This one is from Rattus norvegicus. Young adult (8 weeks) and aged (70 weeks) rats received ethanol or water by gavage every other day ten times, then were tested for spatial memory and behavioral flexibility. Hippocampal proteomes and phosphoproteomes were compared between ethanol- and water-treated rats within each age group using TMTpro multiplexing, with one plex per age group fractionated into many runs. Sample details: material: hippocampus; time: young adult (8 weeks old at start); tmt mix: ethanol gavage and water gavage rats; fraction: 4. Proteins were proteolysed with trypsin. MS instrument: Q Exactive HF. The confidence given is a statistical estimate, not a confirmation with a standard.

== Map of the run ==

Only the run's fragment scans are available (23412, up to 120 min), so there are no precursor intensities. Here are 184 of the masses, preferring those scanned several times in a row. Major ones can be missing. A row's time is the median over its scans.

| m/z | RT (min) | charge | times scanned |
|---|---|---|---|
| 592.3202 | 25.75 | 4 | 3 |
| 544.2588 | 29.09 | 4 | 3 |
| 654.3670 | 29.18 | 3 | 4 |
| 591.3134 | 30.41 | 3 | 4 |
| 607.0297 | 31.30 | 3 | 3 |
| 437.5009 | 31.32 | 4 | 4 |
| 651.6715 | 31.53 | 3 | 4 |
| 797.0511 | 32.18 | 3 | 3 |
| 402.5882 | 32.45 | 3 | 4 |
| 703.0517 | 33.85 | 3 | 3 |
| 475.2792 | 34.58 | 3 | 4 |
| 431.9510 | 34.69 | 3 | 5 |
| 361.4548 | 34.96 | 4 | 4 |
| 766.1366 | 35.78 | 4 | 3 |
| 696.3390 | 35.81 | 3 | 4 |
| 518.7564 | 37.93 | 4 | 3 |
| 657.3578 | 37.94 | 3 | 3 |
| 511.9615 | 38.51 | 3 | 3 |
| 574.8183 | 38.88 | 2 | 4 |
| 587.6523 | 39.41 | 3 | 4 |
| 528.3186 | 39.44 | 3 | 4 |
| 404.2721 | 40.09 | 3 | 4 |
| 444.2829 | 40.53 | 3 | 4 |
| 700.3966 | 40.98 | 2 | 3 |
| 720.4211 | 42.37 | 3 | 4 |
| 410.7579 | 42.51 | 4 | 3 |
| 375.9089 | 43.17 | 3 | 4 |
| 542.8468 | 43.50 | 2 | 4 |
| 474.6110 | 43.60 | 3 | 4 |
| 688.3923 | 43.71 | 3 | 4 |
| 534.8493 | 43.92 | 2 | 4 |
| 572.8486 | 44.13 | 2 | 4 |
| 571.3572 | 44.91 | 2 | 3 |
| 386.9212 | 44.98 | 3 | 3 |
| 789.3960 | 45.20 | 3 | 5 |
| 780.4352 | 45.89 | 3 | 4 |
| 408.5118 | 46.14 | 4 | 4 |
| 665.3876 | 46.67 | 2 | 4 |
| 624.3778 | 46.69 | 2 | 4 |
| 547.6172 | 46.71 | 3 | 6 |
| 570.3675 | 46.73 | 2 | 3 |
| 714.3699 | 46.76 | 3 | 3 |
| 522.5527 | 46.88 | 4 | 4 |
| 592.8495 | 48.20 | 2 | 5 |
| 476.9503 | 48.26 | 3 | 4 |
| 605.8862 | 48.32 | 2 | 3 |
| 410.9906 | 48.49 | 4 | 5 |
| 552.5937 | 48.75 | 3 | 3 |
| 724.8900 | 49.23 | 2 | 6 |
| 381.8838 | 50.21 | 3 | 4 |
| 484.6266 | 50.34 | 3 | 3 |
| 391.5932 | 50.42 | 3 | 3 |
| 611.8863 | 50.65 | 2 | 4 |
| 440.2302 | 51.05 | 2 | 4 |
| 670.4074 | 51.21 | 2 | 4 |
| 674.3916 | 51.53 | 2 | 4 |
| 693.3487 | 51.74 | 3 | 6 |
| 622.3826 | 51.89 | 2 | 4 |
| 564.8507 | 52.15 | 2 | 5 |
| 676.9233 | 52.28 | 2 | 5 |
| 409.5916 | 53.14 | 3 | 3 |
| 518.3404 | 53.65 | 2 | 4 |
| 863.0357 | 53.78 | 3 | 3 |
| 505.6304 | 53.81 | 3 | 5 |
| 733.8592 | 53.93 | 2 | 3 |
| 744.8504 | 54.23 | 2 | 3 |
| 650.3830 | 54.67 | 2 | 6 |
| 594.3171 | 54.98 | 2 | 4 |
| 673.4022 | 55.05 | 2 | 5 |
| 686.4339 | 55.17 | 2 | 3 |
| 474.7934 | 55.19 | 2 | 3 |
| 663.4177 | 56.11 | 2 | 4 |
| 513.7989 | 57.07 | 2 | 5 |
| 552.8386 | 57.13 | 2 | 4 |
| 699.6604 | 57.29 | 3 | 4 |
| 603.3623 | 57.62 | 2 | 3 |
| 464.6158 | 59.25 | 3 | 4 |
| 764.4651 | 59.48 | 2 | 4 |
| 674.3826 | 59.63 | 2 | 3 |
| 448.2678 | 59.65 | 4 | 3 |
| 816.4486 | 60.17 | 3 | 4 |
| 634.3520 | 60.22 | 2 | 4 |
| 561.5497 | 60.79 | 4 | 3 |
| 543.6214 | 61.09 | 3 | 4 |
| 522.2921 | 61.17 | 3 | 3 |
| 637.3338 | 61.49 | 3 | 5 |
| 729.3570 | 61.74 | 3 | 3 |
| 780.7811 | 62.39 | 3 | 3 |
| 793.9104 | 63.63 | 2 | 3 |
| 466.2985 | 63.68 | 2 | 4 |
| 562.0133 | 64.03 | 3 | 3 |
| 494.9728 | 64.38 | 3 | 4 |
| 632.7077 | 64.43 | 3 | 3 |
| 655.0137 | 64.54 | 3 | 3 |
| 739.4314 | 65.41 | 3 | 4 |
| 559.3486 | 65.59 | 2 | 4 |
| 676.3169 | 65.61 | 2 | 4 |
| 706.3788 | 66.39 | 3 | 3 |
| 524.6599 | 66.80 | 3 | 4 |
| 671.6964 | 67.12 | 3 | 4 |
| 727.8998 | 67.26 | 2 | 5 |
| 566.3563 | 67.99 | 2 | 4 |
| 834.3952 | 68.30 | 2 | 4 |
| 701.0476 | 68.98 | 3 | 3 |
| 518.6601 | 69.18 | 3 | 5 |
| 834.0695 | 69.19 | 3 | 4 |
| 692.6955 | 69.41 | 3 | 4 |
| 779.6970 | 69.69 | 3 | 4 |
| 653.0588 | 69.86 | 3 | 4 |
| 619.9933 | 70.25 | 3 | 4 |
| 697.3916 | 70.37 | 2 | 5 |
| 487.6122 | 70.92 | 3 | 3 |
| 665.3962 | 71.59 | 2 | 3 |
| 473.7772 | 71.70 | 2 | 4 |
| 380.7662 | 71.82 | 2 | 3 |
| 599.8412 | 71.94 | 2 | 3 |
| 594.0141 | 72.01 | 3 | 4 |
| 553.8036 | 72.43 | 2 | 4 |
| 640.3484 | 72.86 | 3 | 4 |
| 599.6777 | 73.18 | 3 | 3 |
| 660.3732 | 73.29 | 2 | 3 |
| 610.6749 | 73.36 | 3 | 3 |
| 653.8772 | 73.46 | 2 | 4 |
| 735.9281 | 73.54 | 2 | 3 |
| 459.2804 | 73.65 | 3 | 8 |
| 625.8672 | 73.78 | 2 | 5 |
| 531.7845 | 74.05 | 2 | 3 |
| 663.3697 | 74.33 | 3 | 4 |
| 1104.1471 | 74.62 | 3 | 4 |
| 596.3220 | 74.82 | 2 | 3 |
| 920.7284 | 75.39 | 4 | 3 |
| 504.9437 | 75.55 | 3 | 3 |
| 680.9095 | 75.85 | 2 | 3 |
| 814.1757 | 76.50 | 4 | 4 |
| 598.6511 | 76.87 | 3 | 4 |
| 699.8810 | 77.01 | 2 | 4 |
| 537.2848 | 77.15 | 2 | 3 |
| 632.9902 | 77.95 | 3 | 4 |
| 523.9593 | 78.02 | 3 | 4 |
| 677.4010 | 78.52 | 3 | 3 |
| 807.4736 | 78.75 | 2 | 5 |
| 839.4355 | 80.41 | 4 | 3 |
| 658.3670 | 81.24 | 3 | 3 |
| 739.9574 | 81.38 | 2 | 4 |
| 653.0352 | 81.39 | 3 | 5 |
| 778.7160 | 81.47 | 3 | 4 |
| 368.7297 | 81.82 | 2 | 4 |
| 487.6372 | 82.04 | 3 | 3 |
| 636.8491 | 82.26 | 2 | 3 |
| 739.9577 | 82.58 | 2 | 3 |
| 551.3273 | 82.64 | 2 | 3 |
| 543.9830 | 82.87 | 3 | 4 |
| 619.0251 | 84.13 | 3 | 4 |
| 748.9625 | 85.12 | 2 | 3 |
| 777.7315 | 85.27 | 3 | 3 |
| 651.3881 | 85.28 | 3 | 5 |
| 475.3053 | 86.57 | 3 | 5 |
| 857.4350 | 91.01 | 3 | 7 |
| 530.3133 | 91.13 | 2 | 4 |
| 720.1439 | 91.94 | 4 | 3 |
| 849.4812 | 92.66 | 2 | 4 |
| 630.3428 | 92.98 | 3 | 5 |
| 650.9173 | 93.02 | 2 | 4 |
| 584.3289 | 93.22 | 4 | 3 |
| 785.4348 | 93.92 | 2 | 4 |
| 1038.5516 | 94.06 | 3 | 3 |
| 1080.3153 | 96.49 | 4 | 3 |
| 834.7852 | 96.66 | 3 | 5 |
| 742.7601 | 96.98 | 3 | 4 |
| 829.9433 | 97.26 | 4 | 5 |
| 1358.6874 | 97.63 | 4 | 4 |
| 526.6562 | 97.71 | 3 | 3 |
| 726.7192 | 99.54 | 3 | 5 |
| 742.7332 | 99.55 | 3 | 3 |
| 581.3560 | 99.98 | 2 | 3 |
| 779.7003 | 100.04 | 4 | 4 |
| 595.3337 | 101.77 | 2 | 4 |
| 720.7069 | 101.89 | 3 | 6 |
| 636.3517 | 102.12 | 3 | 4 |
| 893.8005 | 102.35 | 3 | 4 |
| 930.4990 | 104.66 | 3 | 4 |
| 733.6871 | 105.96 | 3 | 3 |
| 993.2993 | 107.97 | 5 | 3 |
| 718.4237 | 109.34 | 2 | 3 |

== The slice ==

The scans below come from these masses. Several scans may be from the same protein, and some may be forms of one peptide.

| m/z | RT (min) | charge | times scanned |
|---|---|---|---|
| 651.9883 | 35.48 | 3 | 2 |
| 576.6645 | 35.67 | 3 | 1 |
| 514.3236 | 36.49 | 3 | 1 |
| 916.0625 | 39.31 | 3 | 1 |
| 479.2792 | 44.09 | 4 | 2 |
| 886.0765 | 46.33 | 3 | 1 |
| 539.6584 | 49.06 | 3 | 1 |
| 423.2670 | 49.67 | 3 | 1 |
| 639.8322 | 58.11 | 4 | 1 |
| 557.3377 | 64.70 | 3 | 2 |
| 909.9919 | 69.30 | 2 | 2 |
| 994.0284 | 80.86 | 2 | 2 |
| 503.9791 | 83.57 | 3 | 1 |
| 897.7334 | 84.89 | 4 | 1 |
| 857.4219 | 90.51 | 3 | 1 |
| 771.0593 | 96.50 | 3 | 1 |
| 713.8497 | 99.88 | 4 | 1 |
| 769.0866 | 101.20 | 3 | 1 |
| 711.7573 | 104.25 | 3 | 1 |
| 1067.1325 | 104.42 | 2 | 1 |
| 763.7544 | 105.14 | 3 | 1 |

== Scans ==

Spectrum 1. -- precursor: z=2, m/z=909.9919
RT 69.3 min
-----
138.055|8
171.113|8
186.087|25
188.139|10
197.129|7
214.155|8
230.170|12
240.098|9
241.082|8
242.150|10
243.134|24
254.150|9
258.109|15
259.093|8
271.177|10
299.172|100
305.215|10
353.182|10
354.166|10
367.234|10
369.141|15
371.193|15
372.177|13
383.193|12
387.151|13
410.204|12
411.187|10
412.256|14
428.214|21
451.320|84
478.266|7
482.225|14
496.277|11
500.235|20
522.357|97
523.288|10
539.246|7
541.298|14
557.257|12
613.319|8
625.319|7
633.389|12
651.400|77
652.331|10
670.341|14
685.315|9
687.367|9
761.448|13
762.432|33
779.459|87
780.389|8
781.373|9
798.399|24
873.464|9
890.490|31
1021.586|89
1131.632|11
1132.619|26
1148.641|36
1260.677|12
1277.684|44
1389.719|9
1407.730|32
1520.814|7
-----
Matches:
- IGQLEEQLEQEAK(tmtpro): 99%
From: Myosin-10 (Myh10, Q9JLT0)
Assignments: 299.172 b3 | 522.357 y2 | 1021.586 y6 | 779.459 y4 | 451.320 y1 | 651.400 y3 | 762.432 y4-17 | 1407.730 y9 | 890.490 y5-18 | 1132.619 y7-17 | 186.087 int. GQ | 243.134 int. LE | 798.399 b7 | 428.214 int. GQLE | 500.235 int. QLEE | 369.141 int. EEQ-18 | 258.109 int. EQ | 371.193 int. QLE | 670.341 b6 | 412.256 b4 | 541.298 b5 | 372.177 int. LEE | 761.448 y4-18 | 387.151 int. EEQ | 633.389 y3-18 | 1260.677 y8-18 | 1131.632 y7-18 | 305.215 cleaved tag | 353.182 int. QLE-18 | 523.288 b5-18 | 354.166 int. LEE-18 | 271.177 a3 | 242.150 int. QL | 652.331 b6-18 | 781.373 b7-17 | 240.098 int. EQ-18 | 1389.719 y9-18 | 171.113 b2 | 214.155 int. QL-28 | 780.389 b7-18 | 259.093 int. EE | 241.082 int. EE-18 | 1520.814 y10

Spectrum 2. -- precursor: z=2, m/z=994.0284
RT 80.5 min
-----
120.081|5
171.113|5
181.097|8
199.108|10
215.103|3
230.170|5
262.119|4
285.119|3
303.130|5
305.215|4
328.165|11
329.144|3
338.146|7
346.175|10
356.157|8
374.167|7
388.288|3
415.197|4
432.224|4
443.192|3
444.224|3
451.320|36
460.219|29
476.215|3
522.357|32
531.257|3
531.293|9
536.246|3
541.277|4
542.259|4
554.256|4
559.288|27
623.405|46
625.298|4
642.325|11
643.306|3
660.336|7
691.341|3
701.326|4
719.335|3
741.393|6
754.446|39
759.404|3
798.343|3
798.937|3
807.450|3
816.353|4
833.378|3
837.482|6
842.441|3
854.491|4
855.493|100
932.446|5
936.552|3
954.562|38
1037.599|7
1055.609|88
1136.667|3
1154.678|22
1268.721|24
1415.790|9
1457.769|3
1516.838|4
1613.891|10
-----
Matches:
- STGGAPTFNVTVTMTAK(tmtpro): 99%
From: Profilin-1 (Pfn1, P62963)
Assignments: 855.493 y5 | 1055.609 y7 | 623.405 y3 | 754.446 y4 | 954.562 y6 | 451.320 y1 | 522.357 y2 | 460.219 int. PTFN | 559.288 int. PTFNV | 1268.721 y9 | 1154.678 y8 | 1613.891 y12 | 199.108 int. PT | 346.175 a5 | 1415.790 y10 | 181.097 int. PT-18 | 356.157 b5-18 | 374.167 b5 | 1037.599 y7-18 | 660.336 int. PTFNVT | 837.482 y5-18 | 303.130 b4 | 171.113 int. PT-28 | 120.081 imm(F) | 932.446 b10 | 305.215 cleaved tag | 701.326 b8-18 | 262.119 int. FN | 554.256 b7-18 | 816.353 b9-17 | 1516.838 y11 | 807.450 y12^2 | 719.335 b8 | 1136.667 y8-18 | 285.119 b4-18 | 691.341 a8 | 798.937 y12-17^2 | 833.378 b9 | 936.552 y6-18

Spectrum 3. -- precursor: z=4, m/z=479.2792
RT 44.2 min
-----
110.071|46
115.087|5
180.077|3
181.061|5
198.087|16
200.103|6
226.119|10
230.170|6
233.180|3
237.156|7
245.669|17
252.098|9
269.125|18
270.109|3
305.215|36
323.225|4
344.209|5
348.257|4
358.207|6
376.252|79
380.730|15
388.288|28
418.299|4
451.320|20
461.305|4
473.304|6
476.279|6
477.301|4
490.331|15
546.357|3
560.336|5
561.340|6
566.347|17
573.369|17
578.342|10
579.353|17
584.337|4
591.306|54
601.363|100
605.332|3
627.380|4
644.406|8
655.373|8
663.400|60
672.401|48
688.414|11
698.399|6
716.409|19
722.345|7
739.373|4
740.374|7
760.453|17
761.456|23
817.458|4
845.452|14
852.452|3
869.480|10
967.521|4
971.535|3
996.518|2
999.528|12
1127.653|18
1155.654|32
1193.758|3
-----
Matches:
- (tmtpro)-GNDMK(tmtpro)PPDK(tmtpro): 99%
From: G protein-regulated inducer of neurite outgrowth 1 (Gprin1, A0A8I6AJM0)
Assignments: 663.400 y3 | 591.306 b3 | 305.215 cleaved tag | 451.320 y1 | 760.453 y4 | 566.347 y2 | 380.730 y4^2 | 722.345 b4 | 476.279 b2

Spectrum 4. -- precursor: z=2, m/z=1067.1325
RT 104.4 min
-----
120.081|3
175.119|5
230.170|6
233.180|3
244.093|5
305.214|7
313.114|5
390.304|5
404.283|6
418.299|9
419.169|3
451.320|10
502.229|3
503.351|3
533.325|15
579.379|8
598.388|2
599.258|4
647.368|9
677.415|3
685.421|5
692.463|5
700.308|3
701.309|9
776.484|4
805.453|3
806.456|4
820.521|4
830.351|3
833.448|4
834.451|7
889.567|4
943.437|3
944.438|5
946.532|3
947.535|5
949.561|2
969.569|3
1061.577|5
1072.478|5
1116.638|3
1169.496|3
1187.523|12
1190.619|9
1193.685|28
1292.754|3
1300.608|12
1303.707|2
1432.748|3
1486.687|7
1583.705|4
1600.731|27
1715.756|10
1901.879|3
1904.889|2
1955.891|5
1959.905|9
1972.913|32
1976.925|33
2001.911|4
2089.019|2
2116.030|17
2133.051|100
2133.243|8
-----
Matches:
- (tmtpro)-VVSSVLQFGNISFK(tmtpro): 90%
From: Myosin-10 (Myh10, Q9JLT0)
Assignments: 451.320 y1 | 2133.243 precursor | 305.214 cleaved tag | 404.283 b1 | 685.421 y3 | 776.484 b5 | 889.567 b6 | 677.415 b4 | 969.569 y6 | 120.081 imm(F) | 1116.638 y7 | 503.351 b2 | 598.388 y2
Looks chimeric with: (tmtpro)-LDNWLNELETYC(cam)TR (2+), giving 175.119 y1 | 533.325 b2 | 599.258 y4 | 647.368 b3 | 700.308 y5 | 833.448 b4 | 946.532 b5

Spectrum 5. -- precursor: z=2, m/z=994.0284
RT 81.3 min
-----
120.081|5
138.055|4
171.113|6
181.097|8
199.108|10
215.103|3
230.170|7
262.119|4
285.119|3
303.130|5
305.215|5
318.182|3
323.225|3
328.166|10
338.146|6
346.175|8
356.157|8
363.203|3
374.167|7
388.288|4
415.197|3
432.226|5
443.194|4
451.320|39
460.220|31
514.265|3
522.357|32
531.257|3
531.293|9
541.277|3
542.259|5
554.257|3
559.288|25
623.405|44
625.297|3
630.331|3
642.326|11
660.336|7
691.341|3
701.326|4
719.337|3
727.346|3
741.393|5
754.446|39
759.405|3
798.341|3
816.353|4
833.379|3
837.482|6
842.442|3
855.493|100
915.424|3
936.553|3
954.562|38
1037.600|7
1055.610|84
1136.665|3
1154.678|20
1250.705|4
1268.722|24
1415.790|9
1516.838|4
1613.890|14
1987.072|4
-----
The same precursor as scan 2. Recurring here: that scan's y5, y6, y7, y8, y9, y10, y11 and y12.
Matches:
- STGGAPTFNVTVTMTAK(tmtpro): 99%
From: Profilin-1 (Pfn1, P62963)
Assignments: 855.493 y5 | 1055.610 y7 | 623.405 y3 | 754.446 y4 | 451.320 y1 | 954.562 y6 | 522.357 y2 | 460.220 int. PTFN | 559.288 int. PTFNV | 1268.722 y9 | 1154.678 y8 | 1613.890 y12 | 199.108 int. PT | 1415.790 y10 | 346.175 a5 | 181.097 int. PT-18 | 356.157 b5-18 | 660.336 int. PTFNVT | 1037.600 y7-18 | 374.167 b5 | 171.113 int. PT-28 | 837.482 y5-18 | 305.215 cleaved tag | 303.130 b4 | 120.081 imm(F) | 262.119 int. FN | 1250.705 y9-18 | 701.326 b8-18 | 816.353 b9-17 | 1516.838 y11 | 833.379 b9 | 285.119 b4-18 | 719.337 b8 | 691.341 a8 | 915.424 b10-17 | 554.257 b7-18 | 1136.665 y8-18 | 936.553 y6-18

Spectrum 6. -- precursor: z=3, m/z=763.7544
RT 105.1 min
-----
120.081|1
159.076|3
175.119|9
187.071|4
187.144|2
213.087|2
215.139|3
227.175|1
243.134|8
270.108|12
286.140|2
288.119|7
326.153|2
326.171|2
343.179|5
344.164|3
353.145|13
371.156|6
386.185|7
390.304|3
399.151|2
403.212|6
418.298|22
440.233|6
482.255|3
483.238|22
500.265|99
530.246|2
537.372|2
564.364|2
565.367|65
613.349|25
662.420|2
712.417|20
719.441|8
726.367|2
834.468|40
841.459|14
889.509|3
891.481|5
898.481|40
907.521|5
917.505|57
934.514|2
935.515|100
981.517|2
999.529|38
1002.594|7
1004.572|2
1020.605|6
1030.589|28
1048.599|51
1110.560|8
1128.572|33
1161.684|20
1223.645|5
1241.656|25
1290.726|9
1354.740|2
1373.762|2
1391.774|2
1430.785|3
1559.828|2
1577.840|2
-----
Matches:
- (tmtpro)-IFPGDTILETGEVIPPMR: 99%
From: NADH dehydrogenase [ubiquinone] 1 beta subcomplex subunit 6 (Ndufb6, A6IIR1)
Assignments: 935.515 b6 | 500.265 y4 | 565.367 b2 | 917.505 b6-18 | 1048.599 b7 | 898.481 y8 | 834.468 b5 | 999.529 y9 | 1128.572 y10 | 1030.589 b7-18 | 1241.656 y11 | 613.349 y5 | 483.238 y4-17 | 418.298 b1 | 1161.684 b8 | 712.417 y6 | 841.459 y7 | 270.108 int. PGD | 175.119 y1 | 1290.726 b9 | 719.441 b4 | 1110.560 y10-18 | 243.134 int. LE | 386.185 y3-17 | 288.119 int. ETG | 403.212 y3 | 1020.605 a7 | 371.156 int. PGDT | 1223.645 y11-18 | 907.521 a6 | 187.071 int. GE | 215.139 int. TI | 482.255 y4-18 | 390.304 a1 | 1430.785 b11-18 | 159.076 int. TG | 286.140 int. GEV | 1391.774 b10 | 537.372 a2 | 1559.828 b12-18 | 662.420 b3 | 187.144 int. TI-28 | 1373.762 b10-18 | 1354.740 y12 | 1577.840 b12 | 981.517 y9-18 | 326.153 int. PPM | 227.175 int. IL | 120.081 imm(F)

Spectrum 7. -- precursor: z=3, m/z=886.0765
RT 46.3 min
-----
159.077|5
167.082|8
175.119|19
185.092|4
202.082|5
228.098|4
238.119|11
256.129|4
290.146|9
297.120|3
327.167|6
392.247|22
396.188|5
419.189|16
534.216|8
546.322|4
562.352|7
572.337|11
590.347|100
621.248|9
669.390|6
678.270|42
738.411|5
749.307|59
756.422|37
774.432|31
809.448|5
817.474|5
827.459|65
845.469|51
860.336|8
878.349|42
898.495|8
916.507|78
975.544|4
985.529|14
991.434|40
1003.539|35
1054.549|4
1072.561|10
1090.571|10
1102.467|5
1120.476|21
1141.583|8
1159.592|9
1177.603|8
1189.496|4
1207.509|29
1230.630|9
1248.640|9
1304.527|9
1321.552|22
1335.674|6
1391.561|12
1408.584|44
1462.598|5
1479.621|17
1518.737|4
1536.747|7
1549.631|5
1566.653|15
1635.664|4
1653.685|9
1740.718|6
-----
Matches:
- (tmtpro)-SPTPSAASSSASNSELEAGSDEDR: 99%
From: protein-serine/threonine phosphatase (Ssh1, A0A8I6B0P9)
Assignments: 590.347 b3 | 916.507 b7 | 827.459 b6-18 | 749.307 y7 | 845.469 b6 | 1408.584 y13 | 878.349 y8 | 678.270 y6 | 991.434 y9 | 756.422 b5-18 | 1003.539 b8 | 774.432 b5 | 1207.509 y11 | 392.247 b1 | 1321.552 y12 | 1120.476 y10 | 175.119 y1 | 1479.621 y14 | 419.189 y3 | 1566.653 y15 | 985.529 b8-18 | 1391.561 y13-17 | 238.119 int. PSA-18 | 572.337 b3-18 | 1072.561 b9-18 | 1090.571 b9 | 1248.640 b11 | 621.248 y5 | 290.146 y2 | 1653.685 y16 | 1159.592 b10-18 | 1230.630 b11-18 | 1304.527 y12-17 | 860.336 y8-18 | 1177.603 b10 | 898.495 b7-18 | 167.082 int. PS-18 | 534.216 y4 | 562.352 a3 | 1536.747 b14 | 1740.718 y17 | 327.167 int. PSAA | 669.390 b4-18 | 1335.674 b12 | 202.082 int. SN | 817.474 a6 | 159.077 int. SA | 1549.631 y15-17 | 1102.467 y10-18 | 1462.598 y14-17 | 256.129 int. PSA | 1635.664 y16-18 | 1189.496 y11-18 | 185.092 int. PS | 975.544 a8 | 1518.737 b14-18

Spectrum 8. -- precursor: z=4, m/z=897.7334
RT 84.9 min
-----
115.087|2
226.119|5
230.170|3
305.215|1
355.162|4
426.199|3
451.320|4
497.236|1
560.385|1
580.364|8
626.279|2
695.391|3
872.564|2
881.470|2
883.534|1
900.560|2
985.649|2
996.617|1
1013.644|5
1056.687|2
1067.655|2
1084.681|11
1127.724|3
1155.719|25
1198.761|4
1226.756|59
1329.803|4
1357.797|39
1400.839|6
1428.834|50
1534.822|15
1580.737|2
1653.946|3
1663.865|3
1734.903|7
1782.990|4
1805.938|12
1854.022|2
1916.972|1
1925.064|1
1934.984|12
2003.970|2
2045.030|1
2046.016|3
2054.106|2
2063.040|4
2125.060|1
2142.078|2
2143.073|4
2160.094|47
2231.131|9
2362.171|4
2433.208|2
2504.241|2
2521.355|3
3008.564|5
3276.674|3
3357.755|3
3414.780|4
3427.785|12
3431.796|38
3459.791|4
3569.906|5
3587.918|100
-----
Matches:
- (tmtpro)-VRPGSVLAAAMAPQEAAEPVRDVSWDEK(tmtpro): 99%
From: G protein-regulated inducer of neurite outgrowth 1 (Gprin1, A0A8I6AJM0)
Assignments: 3587.918 precursor | 1226.756 b10 | 1428.834 b12 | 2160.094 y16 | 1357.797 b11 | 1155.719 b9 | 1534.822 y10 | 1934.984 y14 | 1805.938 y13 | 1084.681 b8 | 2231.131 y17 | 580.364 y2 | 1734.903 y12 | 1400.839 a12 | 1013.644 b7 | 226.119 int. PQ | 3008.564 b26 | 2063.040 y15 | 1329.803 a11 | 2362.171 y18 | 1198.761 a10 | 355.162 int. PQE | 1782.990 b15 | 451.320 y1 | 2143.073 y16-17 | 1663.865 y11 | 2521.355 b22 | 695.391 y3 | 1127.724 a9 | 2046.016 y15-17 | 1653.946 b14 | 426.199 int. APQE | 2433.208 y19 | 1854.022 b16 | 985.649 a7 | 1067.655 b8-17 | 2054.106 b18 | 1056.687 a8 | 2142.078 y16-18 | 900.560 b6 | 881.470 y4 | 2504.241 y20 | 872.564 a6 | 626.279 int. PQEAAE | 996.617 b7-17 | 1925.064 b17 | 560.385 b2 | 1916.972 y14-18 | 305.215 cleaved tag | 2045.030 y15-18 | 497.236 int. PQEAA | 883.534 b6-17

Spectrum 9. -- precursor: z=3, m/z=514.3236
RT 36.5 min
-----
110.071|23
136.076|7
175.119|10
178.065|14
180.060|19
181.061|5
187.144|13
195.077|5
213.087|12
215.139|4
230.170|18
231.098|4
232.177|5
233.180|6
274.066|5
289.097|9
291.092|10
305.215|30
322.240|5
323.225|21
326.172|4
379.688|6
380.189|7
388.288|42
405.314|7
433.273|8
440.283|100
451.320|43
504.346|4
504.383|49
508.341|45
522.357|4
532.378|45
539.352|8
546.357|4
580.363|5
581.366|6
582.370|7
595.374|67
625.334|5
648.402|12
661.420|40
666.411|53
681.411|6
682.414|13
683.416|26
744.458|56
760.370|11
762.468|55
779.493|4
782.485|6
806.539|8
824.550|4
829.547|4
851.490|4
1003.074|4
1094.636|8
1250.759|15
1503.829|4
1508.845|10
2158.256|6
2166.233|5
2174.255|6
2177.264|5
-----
Matches:
- K(tmtpro)VETIASGK(tmtpro): 98%
From: G protein-regulated inducer of neurite outgrowth 1 (Gprin1, A0A8I6AJM0)
Assignments: 595.374 y3 | 744.458 b4-18 | 762.468 b4 | 666.411 y4 | 504.383 a2 | 532.378 b2 | 508.341 y2 | 451.320 y1 | 661.420 b3 | 305.215 cleaved tag | 187.144 int. TI-28 | 648.402 y4-18 | 213.087 int. ET-18 | 405.314 a1 | 215.139 int. TI | 231.098 int. ET | 779.493 y5

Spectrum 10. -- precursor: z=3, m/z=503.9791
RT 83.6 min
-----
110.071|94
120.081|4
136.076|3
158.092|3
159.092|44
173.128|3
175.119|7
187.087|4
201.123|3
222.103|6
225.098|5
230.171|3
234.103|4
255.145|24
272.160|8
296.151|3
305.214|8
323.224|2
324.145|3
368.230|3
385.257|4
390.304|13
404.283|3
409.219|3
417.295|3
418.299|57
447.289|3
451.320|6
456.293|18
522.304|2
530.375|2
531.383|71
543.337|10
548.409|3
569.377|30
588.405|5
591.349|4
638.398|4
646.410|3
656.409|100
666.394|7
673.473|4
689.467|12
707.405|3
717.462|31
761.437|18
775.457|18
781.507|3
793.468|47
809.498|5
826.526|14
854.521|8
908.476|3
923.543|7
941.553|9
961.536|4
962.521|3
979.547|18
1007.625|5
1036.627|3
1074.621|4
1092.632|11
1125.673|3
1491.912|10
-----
Matches:
- (tmtpro)-IIWHSLALPR: 99%
From: BBSome complex member BBS5 (Bbs5, A0ABK0L514)
Assignments: 656.409 y6 | 110.071 imm(H) | 531.383 b2 | 418.299 b1 | 793.468 y7 | 159.092 imm(W) | 717.462 b3 | 569.377 y5 | 255.145 y2-17 | 456.293 y4 | 979.547 y8 | 775.457 y7-18 | 826.526 a4 | 390.304 a1 | 689.467 a3 | 1092.632 y9 | 941.553 b5 | 305.214 cleaved tag | 272.160 int. SLA | 854.521 b4 | 175.119 y1 | 923.543 b5-18 | 225.098 int. HS | 961.536 y8-18 | 638.398 y6-18 | 385.257 y3 | 1074.621 y9-18 | 1036.627 b6-18 | 324.145 int. WH | 201.123 int. SL | 1125.673 b7 | 368.230 y3-17 | 962.521 y8-17 | 173.128 int. SL-28 | 158.092 y1-17 | 296.151 int. WH-28 | 409.219 int. HSLA

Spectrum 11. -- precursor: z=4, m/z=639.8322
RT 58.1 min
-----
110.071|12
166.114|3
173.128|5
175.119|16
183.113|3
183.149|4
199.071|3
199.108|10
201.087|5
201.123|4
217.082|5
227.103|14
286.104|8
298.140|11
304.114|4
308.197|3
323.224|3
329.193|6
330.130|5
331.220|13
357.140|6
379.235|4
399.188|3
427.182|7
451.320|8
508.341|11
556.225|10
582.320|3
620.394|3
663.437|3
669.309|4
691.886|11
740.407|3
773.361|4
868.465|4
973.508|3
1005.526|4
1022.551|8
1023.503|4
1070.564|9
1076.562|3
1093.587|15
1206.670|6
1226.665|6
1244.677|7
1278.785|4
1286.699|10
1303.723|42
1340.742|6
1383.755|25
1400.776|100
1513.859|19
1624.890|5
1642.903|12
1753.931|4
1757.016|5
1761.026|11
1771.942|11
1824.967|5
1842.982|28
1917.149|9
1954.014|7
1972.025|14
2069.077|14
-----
Matches:
- ISESAPEAEELPPIAHGAPITDRR: 99%
From: Protein IMPACT (Impact, Q5GFD9)
Assignments: 1400.776 y13 | 1303.723 y12 | 1842.982 y17 | 1383.755 y13-17 | 1513.859 y14 | 175.119 y1 | 1093.587 y10 | 227.103 int. PE | 1972.025 y18 | 2069.077 y19 | 331.220 y2 | 1642.903 y15 | 110.071 imm(H) | 1771.942 y16 | 298.140 int. APE | 691.886 y13-18^2 | 556.225 int. PEAEE | 1286.699 y12-17 | 199.108 int. PE-28 | 1070.564 y20^2 | 1022.551 y9 | 286.104 int. SES-18 | 427.182 int. PEAE | 1954.014 y18-18 | 1206.670 y11 | 1624.890 y15-18 | 173.128 a2 | 330.130 int. EAE | 217.082 int. SE | 1824.967 y17-18 | 201.087 int. EA | 669.309 int. PEAEEL | 379.235 int. PPIA | 868.465 y8-17 | 304.114 int. SES | 201.123 b2 | 1753.931 y16-18 | 183.113 b2-18 | 399.188 b4-18 | 166.114 y2^2 | 199.071 int. SE-18 | 1076.562 y10-17 | 308.197 int. LPP | 740.407 y6-17

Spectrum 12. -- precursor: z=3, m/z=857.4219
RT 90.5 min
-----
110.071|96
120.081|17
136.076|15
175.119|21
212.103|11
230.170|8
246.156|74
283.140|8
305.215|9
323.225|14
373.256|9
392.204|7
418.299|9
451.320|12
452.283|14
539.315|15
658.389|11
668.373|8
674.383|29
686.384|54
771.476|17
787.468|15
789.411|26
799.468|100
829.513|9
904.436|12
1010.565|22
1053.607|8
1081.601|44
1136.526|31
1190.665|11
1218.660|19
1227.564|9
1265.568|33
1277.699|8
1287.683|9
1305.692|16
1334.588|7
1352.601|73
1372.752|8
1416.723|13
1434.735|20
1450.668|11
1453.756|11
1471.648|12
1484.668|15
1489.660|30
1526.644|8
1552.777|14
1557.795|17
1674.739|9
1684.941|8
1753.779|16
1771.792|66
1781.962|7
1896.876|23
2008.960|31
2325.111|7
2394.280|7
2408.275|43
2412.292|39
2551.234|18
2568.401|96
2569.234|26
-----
Matches:
- (tmtpro)-FSFLPGGAHSEMTDDLVTDAR: 99%
From: FAD-linked sulfhydryl oxidase ALR (Gfer, Q63042)
Assignments: 799.468 b4 | 110.071 imm(H) | 246.156 y2 | 1352.601 y12 | 1771.792 y17 | 686.384 b3 | 1081.601 b8 | 1265.568 y11 | 1136.526 y10 | 1489.660 y13 | 674.383 y6 | 789.411 y7 | 1896.876 b15 | 1010.565 b7 | 175.119 y1 | 1434.735 b11 | 1218.660 b9 | 771.476 a4 | 120.081 imm(F) | 1753.779 y17-18 | 1305.692 b10 | 539.315 b2 | 452.283 b1 | 1416.723 b11-18 | 904.436 y8 | 1471.648 y13-18 | 212.103 int. PGG | 1190.665 a9 | 658.389 a3 | 305.215 cleaved tag | 1287.683 b10-18 | 1674.739 y16 | 1277.699 a10 | 668.373 b3-18 | 1053.607 a8 | 283.140 int. PGGA | 1334.588 y12-18 | 2325.111 b19

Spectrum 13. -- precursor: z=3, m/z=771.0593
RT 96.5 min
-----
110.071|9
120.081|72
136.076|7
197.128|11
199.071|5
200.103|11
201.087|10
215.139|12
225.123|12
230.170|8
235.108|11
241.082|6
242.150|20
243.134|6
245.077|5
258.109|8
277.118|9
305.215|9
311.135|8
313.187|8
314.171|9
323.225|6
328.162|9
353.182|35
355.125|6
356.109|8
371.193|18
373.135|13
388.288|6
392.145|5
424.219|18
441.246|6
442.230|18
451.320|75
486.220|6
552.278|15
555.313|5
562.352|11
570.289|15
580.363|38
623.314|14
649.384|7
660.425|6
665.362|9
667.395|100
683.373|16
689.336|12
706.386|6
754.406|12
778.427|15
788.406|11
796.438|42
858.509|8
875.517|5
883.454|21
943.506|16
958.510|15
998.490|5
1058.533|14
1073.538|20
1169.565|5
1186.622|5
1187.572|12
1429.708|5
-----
Matches:
- ELQAQIAELQEDFESEK(tmtpro): 99%
From: Myosin-10 (Myh10, Q9JLT0)
Assignments: 667.395 y3 | 451.320 y1 | 120.081 imm(F) | 796.438 y4 | 580.363 y2 | 353.182 b3-18 | 883.454 b8 | 242.150 int. LQ | 371.193 b3 | 442.230 b4 | 424.219 b4-18 | 683.373 b6 | 943.506 y5 | 552.278 b5-18 | 778.427 y4-18 | 570.289 b5 | 1058.533 y6 | 373.135 int. QED | 754.406 b7 | 215.139 a2 | 1187.572 y7 | 225.123 b2-18 | 562.352 y2-18 | 200.103 int. QA | 201.087 int. AE | 328.162 int. QAQ | 314.171 int. IAE | 277.118 int. FE | 305.215 cleaved tag | 665.362 b6-18 | 313.187 int. LQA | 258.109 int. QE | 649.384 y3-18 | 441.246 int. LQAQ | 355.125 int. QED-18 | 486.220 int. LQED | 243.134 b2 | 245.077 int. ED | 1169.565 y7-18 | 392.145 int. EDF

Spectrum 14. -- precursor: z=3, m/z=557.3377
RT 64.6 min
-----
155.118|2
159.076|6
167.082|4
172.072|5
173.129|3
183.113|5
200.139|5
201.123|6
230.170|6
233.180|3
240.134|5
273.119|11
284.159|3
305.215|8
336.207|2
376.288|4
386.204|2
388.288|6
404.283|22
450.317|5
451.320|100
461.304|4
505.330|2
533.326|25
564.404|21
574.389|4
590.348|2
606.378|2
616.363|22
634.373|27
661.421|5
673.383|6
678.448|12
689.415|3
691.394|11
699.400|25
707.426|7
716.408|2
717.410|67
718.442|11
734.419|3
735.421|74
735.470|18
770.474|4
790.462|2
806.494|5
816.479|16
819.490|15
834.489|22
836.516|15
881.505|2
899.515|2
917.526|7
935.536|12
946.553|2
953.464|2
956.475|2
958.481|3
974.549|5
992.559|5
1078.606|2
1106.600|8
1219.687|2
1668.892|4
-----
Matches:
- (tmtpro)-VETTVTGNIK(tmtpro): 99%
From: G protein-regulated inducer of neurite outgrowth 1 (Gprin1, A0A8I6AJM0)
Assignments: 451.320 y1 | 735.421 b4 | 717.410 b4-18 | 634.373 b3 | 533.326 b2 | 834.489 b5 | 404.283 b1 | 616.363 b3-18 | 564.404 y2 | 735.470 y4 | 816.479 b5-18 | 836.516 y5 | 819.490 y5-17 | 935.536 b6 | 678.448 y3 | 718.442 y4-17 | 273.119 int. TGN | 1106.600 b8 | 305.215 cleaved tag | 707.426 a4 | 917.526 b6-18 | 159.076 int. TG | 201.123 int. TV | 974.549 b7-18 | 992.559 b7 | 661.421 y3-17 | 183.113 int. TV-18 | 806.494 a5 | 172.072 int. GN | 376.288 a1 | 173.129 int. TV-28 | 606.378 a3 | 1078.606 a8 | 505.330 a2 | 386.204 int. TGNI | 1219.687 b9

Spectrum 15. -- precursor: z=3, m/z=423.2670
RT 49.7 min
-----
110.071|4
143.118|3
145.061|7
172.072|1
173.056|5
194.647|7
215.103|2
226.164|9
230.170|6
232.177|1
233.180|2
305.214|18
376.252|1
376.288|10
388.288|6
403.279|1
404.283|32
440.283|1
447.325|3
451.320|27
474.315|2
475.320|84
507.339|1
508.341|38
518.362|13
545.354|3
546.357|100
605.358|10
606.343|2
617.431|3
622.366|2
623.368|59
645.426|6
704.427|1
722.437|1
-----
Matches:
- (tmtpro)-VAAVN(deam)GK(tmtpro): 99%
From: Neural cell adhesion molecule 2 (Ncam2, A0ABK0LEM6)
Assignments: 546.357 b3 | 475.320 b2 | 623.368 y3 | 508.341 y2 | 404.283 b1 | 451.320 y1 | 305.214 cleaved tag | 518.362 a3 | 605.358 y3-18 | 376.288 a1 | 226.164 y1^2 | 145.061 int. N(deam)G-28 | 645.426 b4 | 173.056 int. N(deam)G | 447.325 a2 | 617.431 a4 | 606.343 y3-17 | 215.103 int. VN(deam) | 722.437 y4 | 704.427 y4-18

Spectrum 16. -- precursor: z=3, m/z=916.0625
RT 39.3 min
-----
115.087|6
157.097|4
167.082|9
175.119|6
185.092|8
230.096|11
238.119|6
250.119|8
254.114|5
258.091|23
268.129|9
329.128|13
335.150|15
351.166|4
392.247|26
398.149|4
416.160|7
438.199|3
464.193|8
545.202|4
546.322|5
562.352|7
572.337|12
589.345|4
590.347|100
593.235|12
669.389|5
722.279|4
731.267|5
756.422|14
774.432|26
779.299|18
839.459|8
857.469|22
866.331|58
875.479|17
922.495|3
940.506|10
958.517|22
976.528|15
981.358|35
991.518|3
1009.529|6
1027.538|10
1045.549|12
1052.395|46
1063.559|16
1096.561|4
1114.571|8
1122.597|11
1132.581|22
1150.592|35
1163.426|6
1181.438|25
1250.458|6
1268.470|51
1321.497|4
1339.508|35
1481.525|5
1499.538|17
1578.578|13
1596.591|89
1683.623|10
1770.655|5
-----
Matches:
- (tmtpro)-SPTPSTTSSPC(cam)ASEADSGEEEC(cam)R: 99%
From: protein-serine/threonine phosphatase (Ssh2, A0ABK0LZ34)
Assignments: 590.347 b3 | 1596.591 y14 | 866.331 y7 | 1268.470 y11 | 1052.395 y9 | 981.358 y8 | 1150.592 b9 | 1339.508 y12 | 774.432 b5 | 392.247 b1 | 1181.438 y10 | 258.091 int. PC(cam) | 1132.581 b9-18 | 958.517 b7-18 | 857.469 b6-18 | 779.299 y6 | 1499.538 y13 | 875.479 b6 | 1063.559 b8 | 976.528 b7 | 335.150 y2 | 756.422 b5-18 | 329.128 int. PC(cam)A | 1578.578 y14-18 | 572.337 b3-18 | 593.235 y4 | 1045.549 b8-18 | 230.096 int. PC(cam)-28 | 1122.597 a9 | 1683.623 y15 | 167.082 int. PS-18 | 464.193 y3 | 185.092 int. PS | 562.352 a3 | 416.160 int. SPC(cam)A | 175.119 y1 | 1250.458 y11-18 | 1163.426 y10-18 | 1770.655 y16 | 669.389 b4-18 | 1481.525 y13-18 | 545.202 int. PC(cam)ASE | 722.279 y5 | 157.097 int. PS-28 | 1321.497 y12-18

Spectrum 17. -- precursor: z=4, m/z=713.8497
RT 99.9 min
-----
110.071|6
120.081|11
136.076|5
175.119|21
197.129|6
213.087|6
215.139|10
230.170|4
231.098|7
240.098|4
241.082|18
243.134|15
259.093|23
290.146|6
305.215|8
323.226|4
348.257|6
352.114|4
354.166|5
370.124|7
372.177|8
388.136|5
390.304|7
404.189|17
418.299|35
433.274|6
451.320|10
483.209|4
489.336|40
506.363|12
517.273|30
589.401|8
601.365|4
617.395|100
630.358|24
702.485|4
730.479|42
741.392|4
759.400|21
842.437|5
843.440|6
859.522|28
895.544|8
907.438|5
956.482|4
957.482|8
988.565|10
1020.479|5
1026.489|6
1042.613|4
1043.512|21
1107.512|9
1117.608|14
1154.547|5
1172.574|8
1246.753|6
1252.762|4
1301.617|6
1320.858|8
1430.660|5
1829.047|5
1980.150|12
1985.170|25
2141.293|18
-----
Matches:
- (tmtpro)-IAQLEEELEEEQSNM(ox)ELLNDR: 99%
From: Myosin-10 (Myh10, Q9JLT0)
Assignments: 617.395 b3 | 730.479 b4 | 489.336 b2 | 418.299 b1 | 517.273 y4 | 859.522 b5 | 630.358 y5 | 259.093 int. EE | 1043.512 y9-64 | 759.400 y6 | 175.119 y1 | 241.082 int. EE-18 | 404.189 y3 | 243.134 int. LE | 1117.608 b7 | 988.565 b6 | 215.139 int. LE-28 | 1107.512 y9 | 589.401 a3 | 372.177 int. LEE | 305.215 cleaved tag | 390.304 a1 | 231.098 int. EE-28 | 370.124 int. EEE-18 | 290.146 y2 | 354.166 int. LEE-18 | 388.136 int. EEE | 1020.479 y8 | 842.437 y7-64 | 741.392 y6-18 | 702.485 a4 | 956.482 y8-64

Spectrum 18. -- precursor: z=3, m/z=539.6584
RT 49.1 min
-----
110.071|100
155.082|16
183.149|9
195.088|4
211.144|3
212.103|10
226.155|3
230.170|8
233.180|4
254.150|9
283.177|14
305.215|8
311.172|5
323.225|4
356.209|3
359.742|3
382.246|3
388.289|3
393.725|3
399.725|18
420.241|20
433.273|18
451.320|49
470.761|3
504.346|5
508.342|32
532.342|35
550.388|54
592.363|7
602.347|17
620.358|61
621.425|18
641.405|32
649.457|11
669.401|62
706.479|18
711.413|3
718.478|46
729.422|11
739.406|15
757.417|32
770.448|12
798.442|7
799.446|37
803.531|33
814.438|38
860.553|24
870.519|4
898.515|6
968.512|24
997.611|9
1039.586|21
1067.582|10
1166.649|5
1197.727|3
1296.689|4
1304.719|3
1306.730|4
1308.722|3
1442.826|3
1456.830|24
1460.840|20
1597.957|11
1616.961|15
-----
Matches:
- (tmtpro)-DLSHGPGVVK(tmtpro): 99%
From: protein-serine/threonine phosphatase (Ssh2, A0ABK0LZ34)
Assignments: 110.071 imm(H) | 620.358 b3 | 550.388 y2 | 451.320 y1 | 814.438 b5 | 803.531 y5 | 757.417 b4 | 968.512 b7 | 860.553 y6 | 1039.586 a8 | 420.241 b1 | 706.479 y4 | 602.347 b3-18 | 155.082 int. GP | 739.406 b4-18 | 1616.961 precursor | 729.422 a4 | 649.457 y3 | 1067.582 b8 | 212.103 int. GPG | 997.611 y7 | 254.150 int. PGV | 305.215 cleaved tag | 592.363 a3 | 311.172 int. GPGV | 1166.649 b9 | 195.088 int. HG | 1197.727 y9

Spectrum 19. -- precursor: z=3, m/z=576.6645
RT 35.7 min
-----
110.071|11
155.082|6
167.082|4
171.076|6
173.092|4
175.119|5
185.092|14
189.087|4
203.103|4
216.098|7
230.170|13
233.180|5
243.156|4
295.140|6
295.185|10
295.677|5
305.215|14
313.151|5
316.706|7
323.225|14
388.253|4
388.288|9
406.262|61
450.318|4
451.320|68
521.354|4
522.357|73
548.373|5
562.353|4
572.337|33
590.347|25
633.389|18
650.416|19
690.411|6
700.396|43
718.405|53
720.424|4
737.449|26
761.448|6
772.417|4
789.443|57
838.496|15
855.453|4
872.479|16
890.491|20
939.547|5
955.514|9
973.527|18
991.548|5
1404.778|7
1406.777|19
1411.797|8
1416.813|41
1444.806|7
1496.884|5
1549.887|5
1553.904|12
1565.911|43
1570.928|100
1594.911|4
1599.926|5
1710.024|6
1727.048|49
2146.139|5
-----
Matches:
- (tmtpro)-TPSQATTSQAK(tmtpro): 99%
From: Leukocyte receptor cluster member 4 (Mboat7, B5DFK0)
Assignments: 522.357 y2 | 451.320 y1 | 406.262 b1 | 789.443 b5 | 718.405 b4 | 700.396 b4-18 | 572.337 b3-18 | 737.449 y4 | 590.347 b3 | 890.491 b6 | 650.416 y3 | 973.527 b7-18 | 633.389 y3-17 | 872.479 b6-18 | 838.496 y5 | 305.215 cleaved tag | 185.092 int. PS | 216.098 int. SQ | 761.448 a5 | 295.140 int. PSQ-18 | 155.082 int. AT-18 | 690.411 a4 | 171.076 int. TS-18 | 313.151 int. PSQ | 939.547 y6 | 167.082 int. PS-18 | 720.424 y4-17 | 203.103 int. TT | 772.417 b5-17 | 173.092 int. AT | 562.353 a3 | 189.087 int. TS

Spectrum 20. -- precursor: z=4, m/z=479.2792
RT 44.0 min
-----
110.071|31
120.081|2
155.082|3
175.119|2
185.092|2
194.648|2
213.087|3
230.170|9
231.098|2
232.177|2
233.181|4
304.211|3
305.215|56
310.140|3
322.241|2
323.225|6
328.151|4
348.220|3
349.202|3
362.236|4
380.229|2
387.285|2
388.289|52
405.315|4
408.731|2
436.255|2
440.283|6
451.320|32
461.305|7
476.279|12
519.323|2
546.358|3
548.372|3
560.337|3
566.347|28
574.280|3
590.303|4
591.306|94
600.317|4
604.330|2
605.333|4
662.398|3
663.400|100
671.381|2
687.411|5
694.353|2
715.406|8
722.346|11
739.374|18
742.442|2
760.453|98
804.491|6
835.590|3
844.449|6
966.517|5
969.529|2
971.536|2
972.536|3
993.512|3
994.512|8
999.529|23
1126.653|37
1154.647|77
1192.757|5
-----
Same precursor as scan 3 and at about the same time. Shared peaks include that scan's b2, b3, b4, y1, y2, y3 and y4.
Matches:
- (tmtpro)-GNDMK(tmtpro)PPDK(tmtpro): 99%
From: G protein-regulated inducer of neurite outgrowth 1 (Gprin1, A0A8I6AJM0)
Assignments: 663.400 y3 | 760.453 y4 | 591.306 b3 | 1154.647 b5 | 305.215 cleaved tag | 1126.653 a5 | 451.320 y1 | 566.347 y2 | 476.279 b2 | 722.346 b4 | 1192.757 y5 | 362.236 b1 | 662.398 y6^2 | 213.087 int. PD | 310.140 int. PPD | 574.280 b3-17 | 185.092 int. PD-28 | 742.442 y4-18 | 694.353 a4

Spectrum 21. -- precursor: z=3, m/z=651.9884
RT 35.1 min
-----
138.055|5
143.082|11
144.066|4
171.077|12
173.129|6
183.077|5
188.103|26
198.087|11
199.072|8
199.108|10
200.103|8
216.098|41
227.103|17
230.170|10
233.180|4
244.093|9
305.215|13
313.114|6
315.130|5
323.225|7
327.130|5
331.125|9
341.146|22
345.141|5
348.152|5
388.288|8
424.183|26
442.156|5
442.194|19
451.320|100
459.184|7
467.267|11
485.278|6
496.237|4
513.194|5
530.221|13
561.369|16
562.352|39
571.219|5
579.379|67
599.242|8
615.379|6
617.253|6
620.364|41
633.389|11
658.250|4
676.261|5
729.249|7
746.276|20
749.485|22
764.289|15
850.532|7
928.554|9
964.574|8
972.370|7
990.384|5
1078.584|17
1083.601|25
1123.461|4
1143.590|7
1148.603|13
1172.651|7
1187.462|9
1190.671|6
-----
Matches:
- NTDQASM(ox)PENTVAQK(tmtpro): 99%
From: Myosin-10 (Myh10, Q9JLT0)
Assignments: 451.320 y1 | 579.379 y2 | 216.098 b2 | 562.352 y2-17 | 188.103 a2 | 341.146 int. PEN | 749.485 y4 | 746.276 b7-18 | 442.194 int. PENT | 227.103 int. PE | 561.369 y2-18 | 764.289 b7 | 530.221 b5 | 305.215 cleaved tag | 198.087 b2-18 | 633.389 y3-17 | 199.108 int. PE-28 | 1187.462 b11-18 | 244.093 int. DQ | 331.125 b3 | 199.072 b2-17 | 200.103 int. QA | 964.574 y6 | 599.242 b6-18 | 1172.651 y8-18 | 972.370 b9-18 | 459.184 b4 | 850.532 y5 | 617.253 b6 | 1190.671 y8 | 313.114 b3-18 | 990.384 b9 | 345.141 int. TDQ | 442.156 b4-17 | 315.130 int. DQA | 513.194 b5-17 | 327.130 int. TDQ-18

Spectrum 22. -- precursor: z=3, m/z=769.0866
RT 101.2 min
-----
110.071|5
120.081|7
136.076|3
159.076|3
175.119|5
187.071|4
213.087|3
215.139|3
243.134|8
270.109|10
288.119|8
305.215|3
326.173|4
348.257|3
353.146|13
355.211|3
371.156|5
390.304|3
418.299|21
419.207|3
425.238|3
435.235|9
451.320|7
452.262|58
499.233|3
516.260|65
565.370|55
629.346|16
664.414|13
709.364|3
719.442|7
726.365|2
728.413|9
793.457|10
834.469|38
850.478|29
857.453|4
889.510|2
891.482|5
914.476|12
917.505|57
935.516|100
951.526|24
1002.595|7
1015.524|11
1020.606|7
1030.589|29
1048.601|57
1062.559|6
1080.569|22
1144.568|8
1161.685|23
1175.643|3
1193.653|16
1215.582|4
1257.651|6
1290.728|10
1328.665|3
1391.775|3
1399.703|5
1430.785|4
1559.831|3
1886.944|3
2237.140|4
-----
Compared with scan 6, this peptide measures about 16.00 Da heavier. Shared peaks include that scan's b4, b5, b6, b7, b8, b9, b10 and y1. Shifted by that mass: scan 6's y3 to 419.207, y4 to 516.260, y5 to 629.346, y6 to 728.413, y7 to 857.453.
Matches:
- (tmtpro)-IFPGDTILETGEVIPPM(ox)R: 99%
From: NADH dehydrogenase [ubiquinone] 1 beta subcomplex subunit 6 (Ndufb6, A6IIR1)
Assignments: 935.516 b6 | 516.260 y4 | 452.262 y4-64 | 1048.601 b7 | 917.505 b6-18 | 565.370 b2 | 834.469 b5 | 850.478 y8-64 | 1030.589 b7-18 | 951.526 y9-64 | 1161.685 b8 | 1080.569 y10-64 | 418.299 b1 | 1193.653 y11-64 | 629.346 y5 | 664.414 y6-64 | 914.476 y8 | 1015.524 y9 | 793.457 y7-64 | 270.109 int. PGD | 1290.728 b9 | 728.413 y6 | 243.134 int. LE | 1144.568 y10 | 288.119 int. ETG | 719.442 b4 | 120.081 imm(F) | 1020.606 a7 | 1257.651 y11 | 175.119 y1 | 371.156 int. PGDT | 857.453 y7 | 187.071 int. GE | 1430.785 b11-18 | 355.211 y3-64 | 305.215 cleaved tag | 215.139 int. TI | 159.076 int. TG | 1391.775 b10 | 499.233 y4-17 | 390.304 a1 | 1559.831 b12-18 | 419.207 y3

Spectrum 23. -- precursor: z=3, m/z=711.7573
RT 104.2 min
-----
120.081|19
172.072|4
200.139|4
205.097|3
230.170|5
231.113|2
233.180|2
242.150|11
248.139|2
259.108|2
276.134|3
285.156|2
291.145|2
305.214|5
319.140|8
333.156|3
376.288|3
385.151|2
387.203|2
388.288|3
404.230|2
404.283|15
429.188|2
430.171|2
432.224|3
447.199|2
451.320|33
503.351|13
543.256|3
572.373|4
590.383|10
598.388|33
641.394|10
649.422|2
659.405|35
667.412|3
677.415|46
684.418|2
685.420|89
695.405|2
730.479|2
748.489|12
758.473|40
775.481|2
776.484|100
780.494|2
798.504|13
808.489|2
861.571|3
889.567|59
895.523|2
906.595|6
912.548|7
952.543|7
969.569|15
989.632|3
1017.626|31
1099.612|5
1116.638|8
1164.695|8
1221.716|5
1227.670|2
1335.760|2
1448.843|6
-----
Same neutral mass as scan 4, in a different charge state and at about the same time. Recurring here: that scan's b4, b5, b6, y1, y2, y3, y6 and y7.
Matches:
- (tmtpro)-VVSSVLQFGNISFK(tmtpro): 99%
From: Myosin-10 (Myh10, Q9JLT0)
Assignments: 776.484 b5 | 685.420 y3 | 889.567 b6 | 677.415 b4 | 758.473 b5-18 | 659.405 b4-18 | 598.388 y2 | 451.320 y1 | 1017.626 b7 | 120.081 imm(F) | 404.283 b1 | 969.569 y6 | 503.351 b2 | 798.504 y4 | 748.489 a5 | 242.150 int. LQ | 590.383 b3 | 1164.695 b8 | 319.140 int. FGN | 1116.638 y7 | 912.548 y5 | 952.543 y6-17 | 1448.843 b11 | 305.214 cleaved tag | 1099.612 y7-17 | 1221.716 b9 | 572.373 b3-18 | 172.072 int. GN | 667.412 y3-18 | 989.632 a7 | 432.224 int. FGNI | 276.134 int. QF | 861.571 a6 | 205.097 int. FG | 376.288 a1 | 333.156 int. QFG | 248.139 int. QF-28 | 1335.760 b10 | 649.422 a4 | 1227.670 y8-17 | 895.523 y5-17 | 780.494 y4-18 | 447.199 int. QFGN | 285.156 int. GNI

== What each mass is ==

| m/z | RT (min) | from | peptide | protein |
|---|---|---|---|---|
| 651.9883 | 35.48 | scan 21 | NTDQASM(ox)PENTVAQK(tmtpro) | Myh10 |
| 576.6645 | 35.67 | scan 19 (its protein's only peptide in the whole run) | (tmtpro)-TPSQATTSQAK(tmtpro) | Mboat7 (rests on one peptide) |
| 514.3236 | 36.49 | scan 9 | K(tmtpro)VETIASGK(tmtpro) | Gprin1 |
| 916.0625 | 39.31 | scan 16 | (tmtpro)-SPTPSTTSSPC(cam)ASEADSGEEEC(cam)R | Ssh2 |
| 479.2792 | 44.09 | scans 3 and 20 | (tmtpro)-GNDMK(tmtpro)PPDK(tmtpro) | Gprin1 |
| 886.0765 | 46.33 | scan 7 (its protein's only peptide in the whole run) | (tmtpro)-SPTPSAASSSASNSELEAGSDEDR | Ssh1 (rests on one peptide) |
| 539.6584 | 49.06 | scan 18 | (tmtpro)-DLSHGPGVVK(tmtpro) | Ssh2 |
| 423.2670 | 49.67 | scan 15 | (tmtpro)-VAAVN(deam)GK(tmtpro) | Ncam2 |
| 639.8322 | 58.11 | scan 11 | ISESAPEAEELPPIAHGAPITDRR | Impact |
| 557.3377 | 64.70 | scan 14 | (tmtpro)-VETTVTGNIK(tmtpro) | Gprin1 |
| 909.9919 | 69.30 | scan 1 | IGQLEEQLEQEAK(tmtpro) | Myh10 |
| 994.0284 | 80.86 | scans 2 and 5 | STGGAPTFNVTVTMTAK(tmtpro) | Pfn1 |
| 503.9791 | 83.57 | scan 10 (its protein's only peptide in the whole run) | (tmtpro)-IIWHSLALPR | Bbs5 (rests on one peptide) |
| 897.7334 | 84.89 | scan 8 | (tmtpro)-VRPGSVLAAAMAPQEAAEPVRDVSWDEK(tmtpro) | Gprin1 |
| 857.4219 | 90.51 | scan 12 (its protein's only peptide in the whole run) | (tmtpro)-FSFLPGGAHSEMTDDLVTDAR | Gfer (rests on one peptide) |
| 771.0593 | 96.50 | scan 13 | ELQAQIAELQEDFESEK(tmtpro) | Myh10 |
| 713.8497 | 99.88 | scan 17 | (tmtpro)-IAQLEEELEEEQSNM(ox)ELLNDR | Myh10 |
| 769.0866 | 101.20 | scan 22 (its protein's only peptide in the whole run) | (tmtpro)-IFPGDTILETGEVIPPM(ox)R | Ndufb6 (rests on one peptide) |
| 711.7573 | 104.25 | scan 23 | (tmtpro)-VVSSVLQFGNISFK(tmtpro) | Myh10 |
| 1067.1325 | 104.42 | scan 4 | (tmtpro)-VVSSVLQFGNISFK(tmtpro) | Myh10 |
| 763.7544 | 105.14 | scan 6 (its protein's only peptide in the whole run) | (tmtpro)-IFPGDTILETGEVIPPMR | Ndufb6 (rests on one peptide) |

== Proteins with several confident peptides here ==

- Scans 1, 4, 13, 17, 21 and 23: 5 peptides of Myosin-10 (Myh10, Q9JLT0). These scans cover residues 349-362, 366-380, 1115-1131, 1738-1758 and 1823-1835 of its 1976 residues.
- Scans 3, 8, 9, 14 and 20: 4 peptides of G protein-regulated inducer of neurite outgrowth 1 (Gprin1, A0A8I6AJM0). These scans cover residues 187-195, 224-232, 391-400 and 797-824 of its 914 residues.
- Scans 16 and 18: 2 peptides of protein-serine/threonine phosphatase (Ssh2, A0ABK0LZ34). These scans cover residues 9-31 and 1223-1232 of its 1423 residues.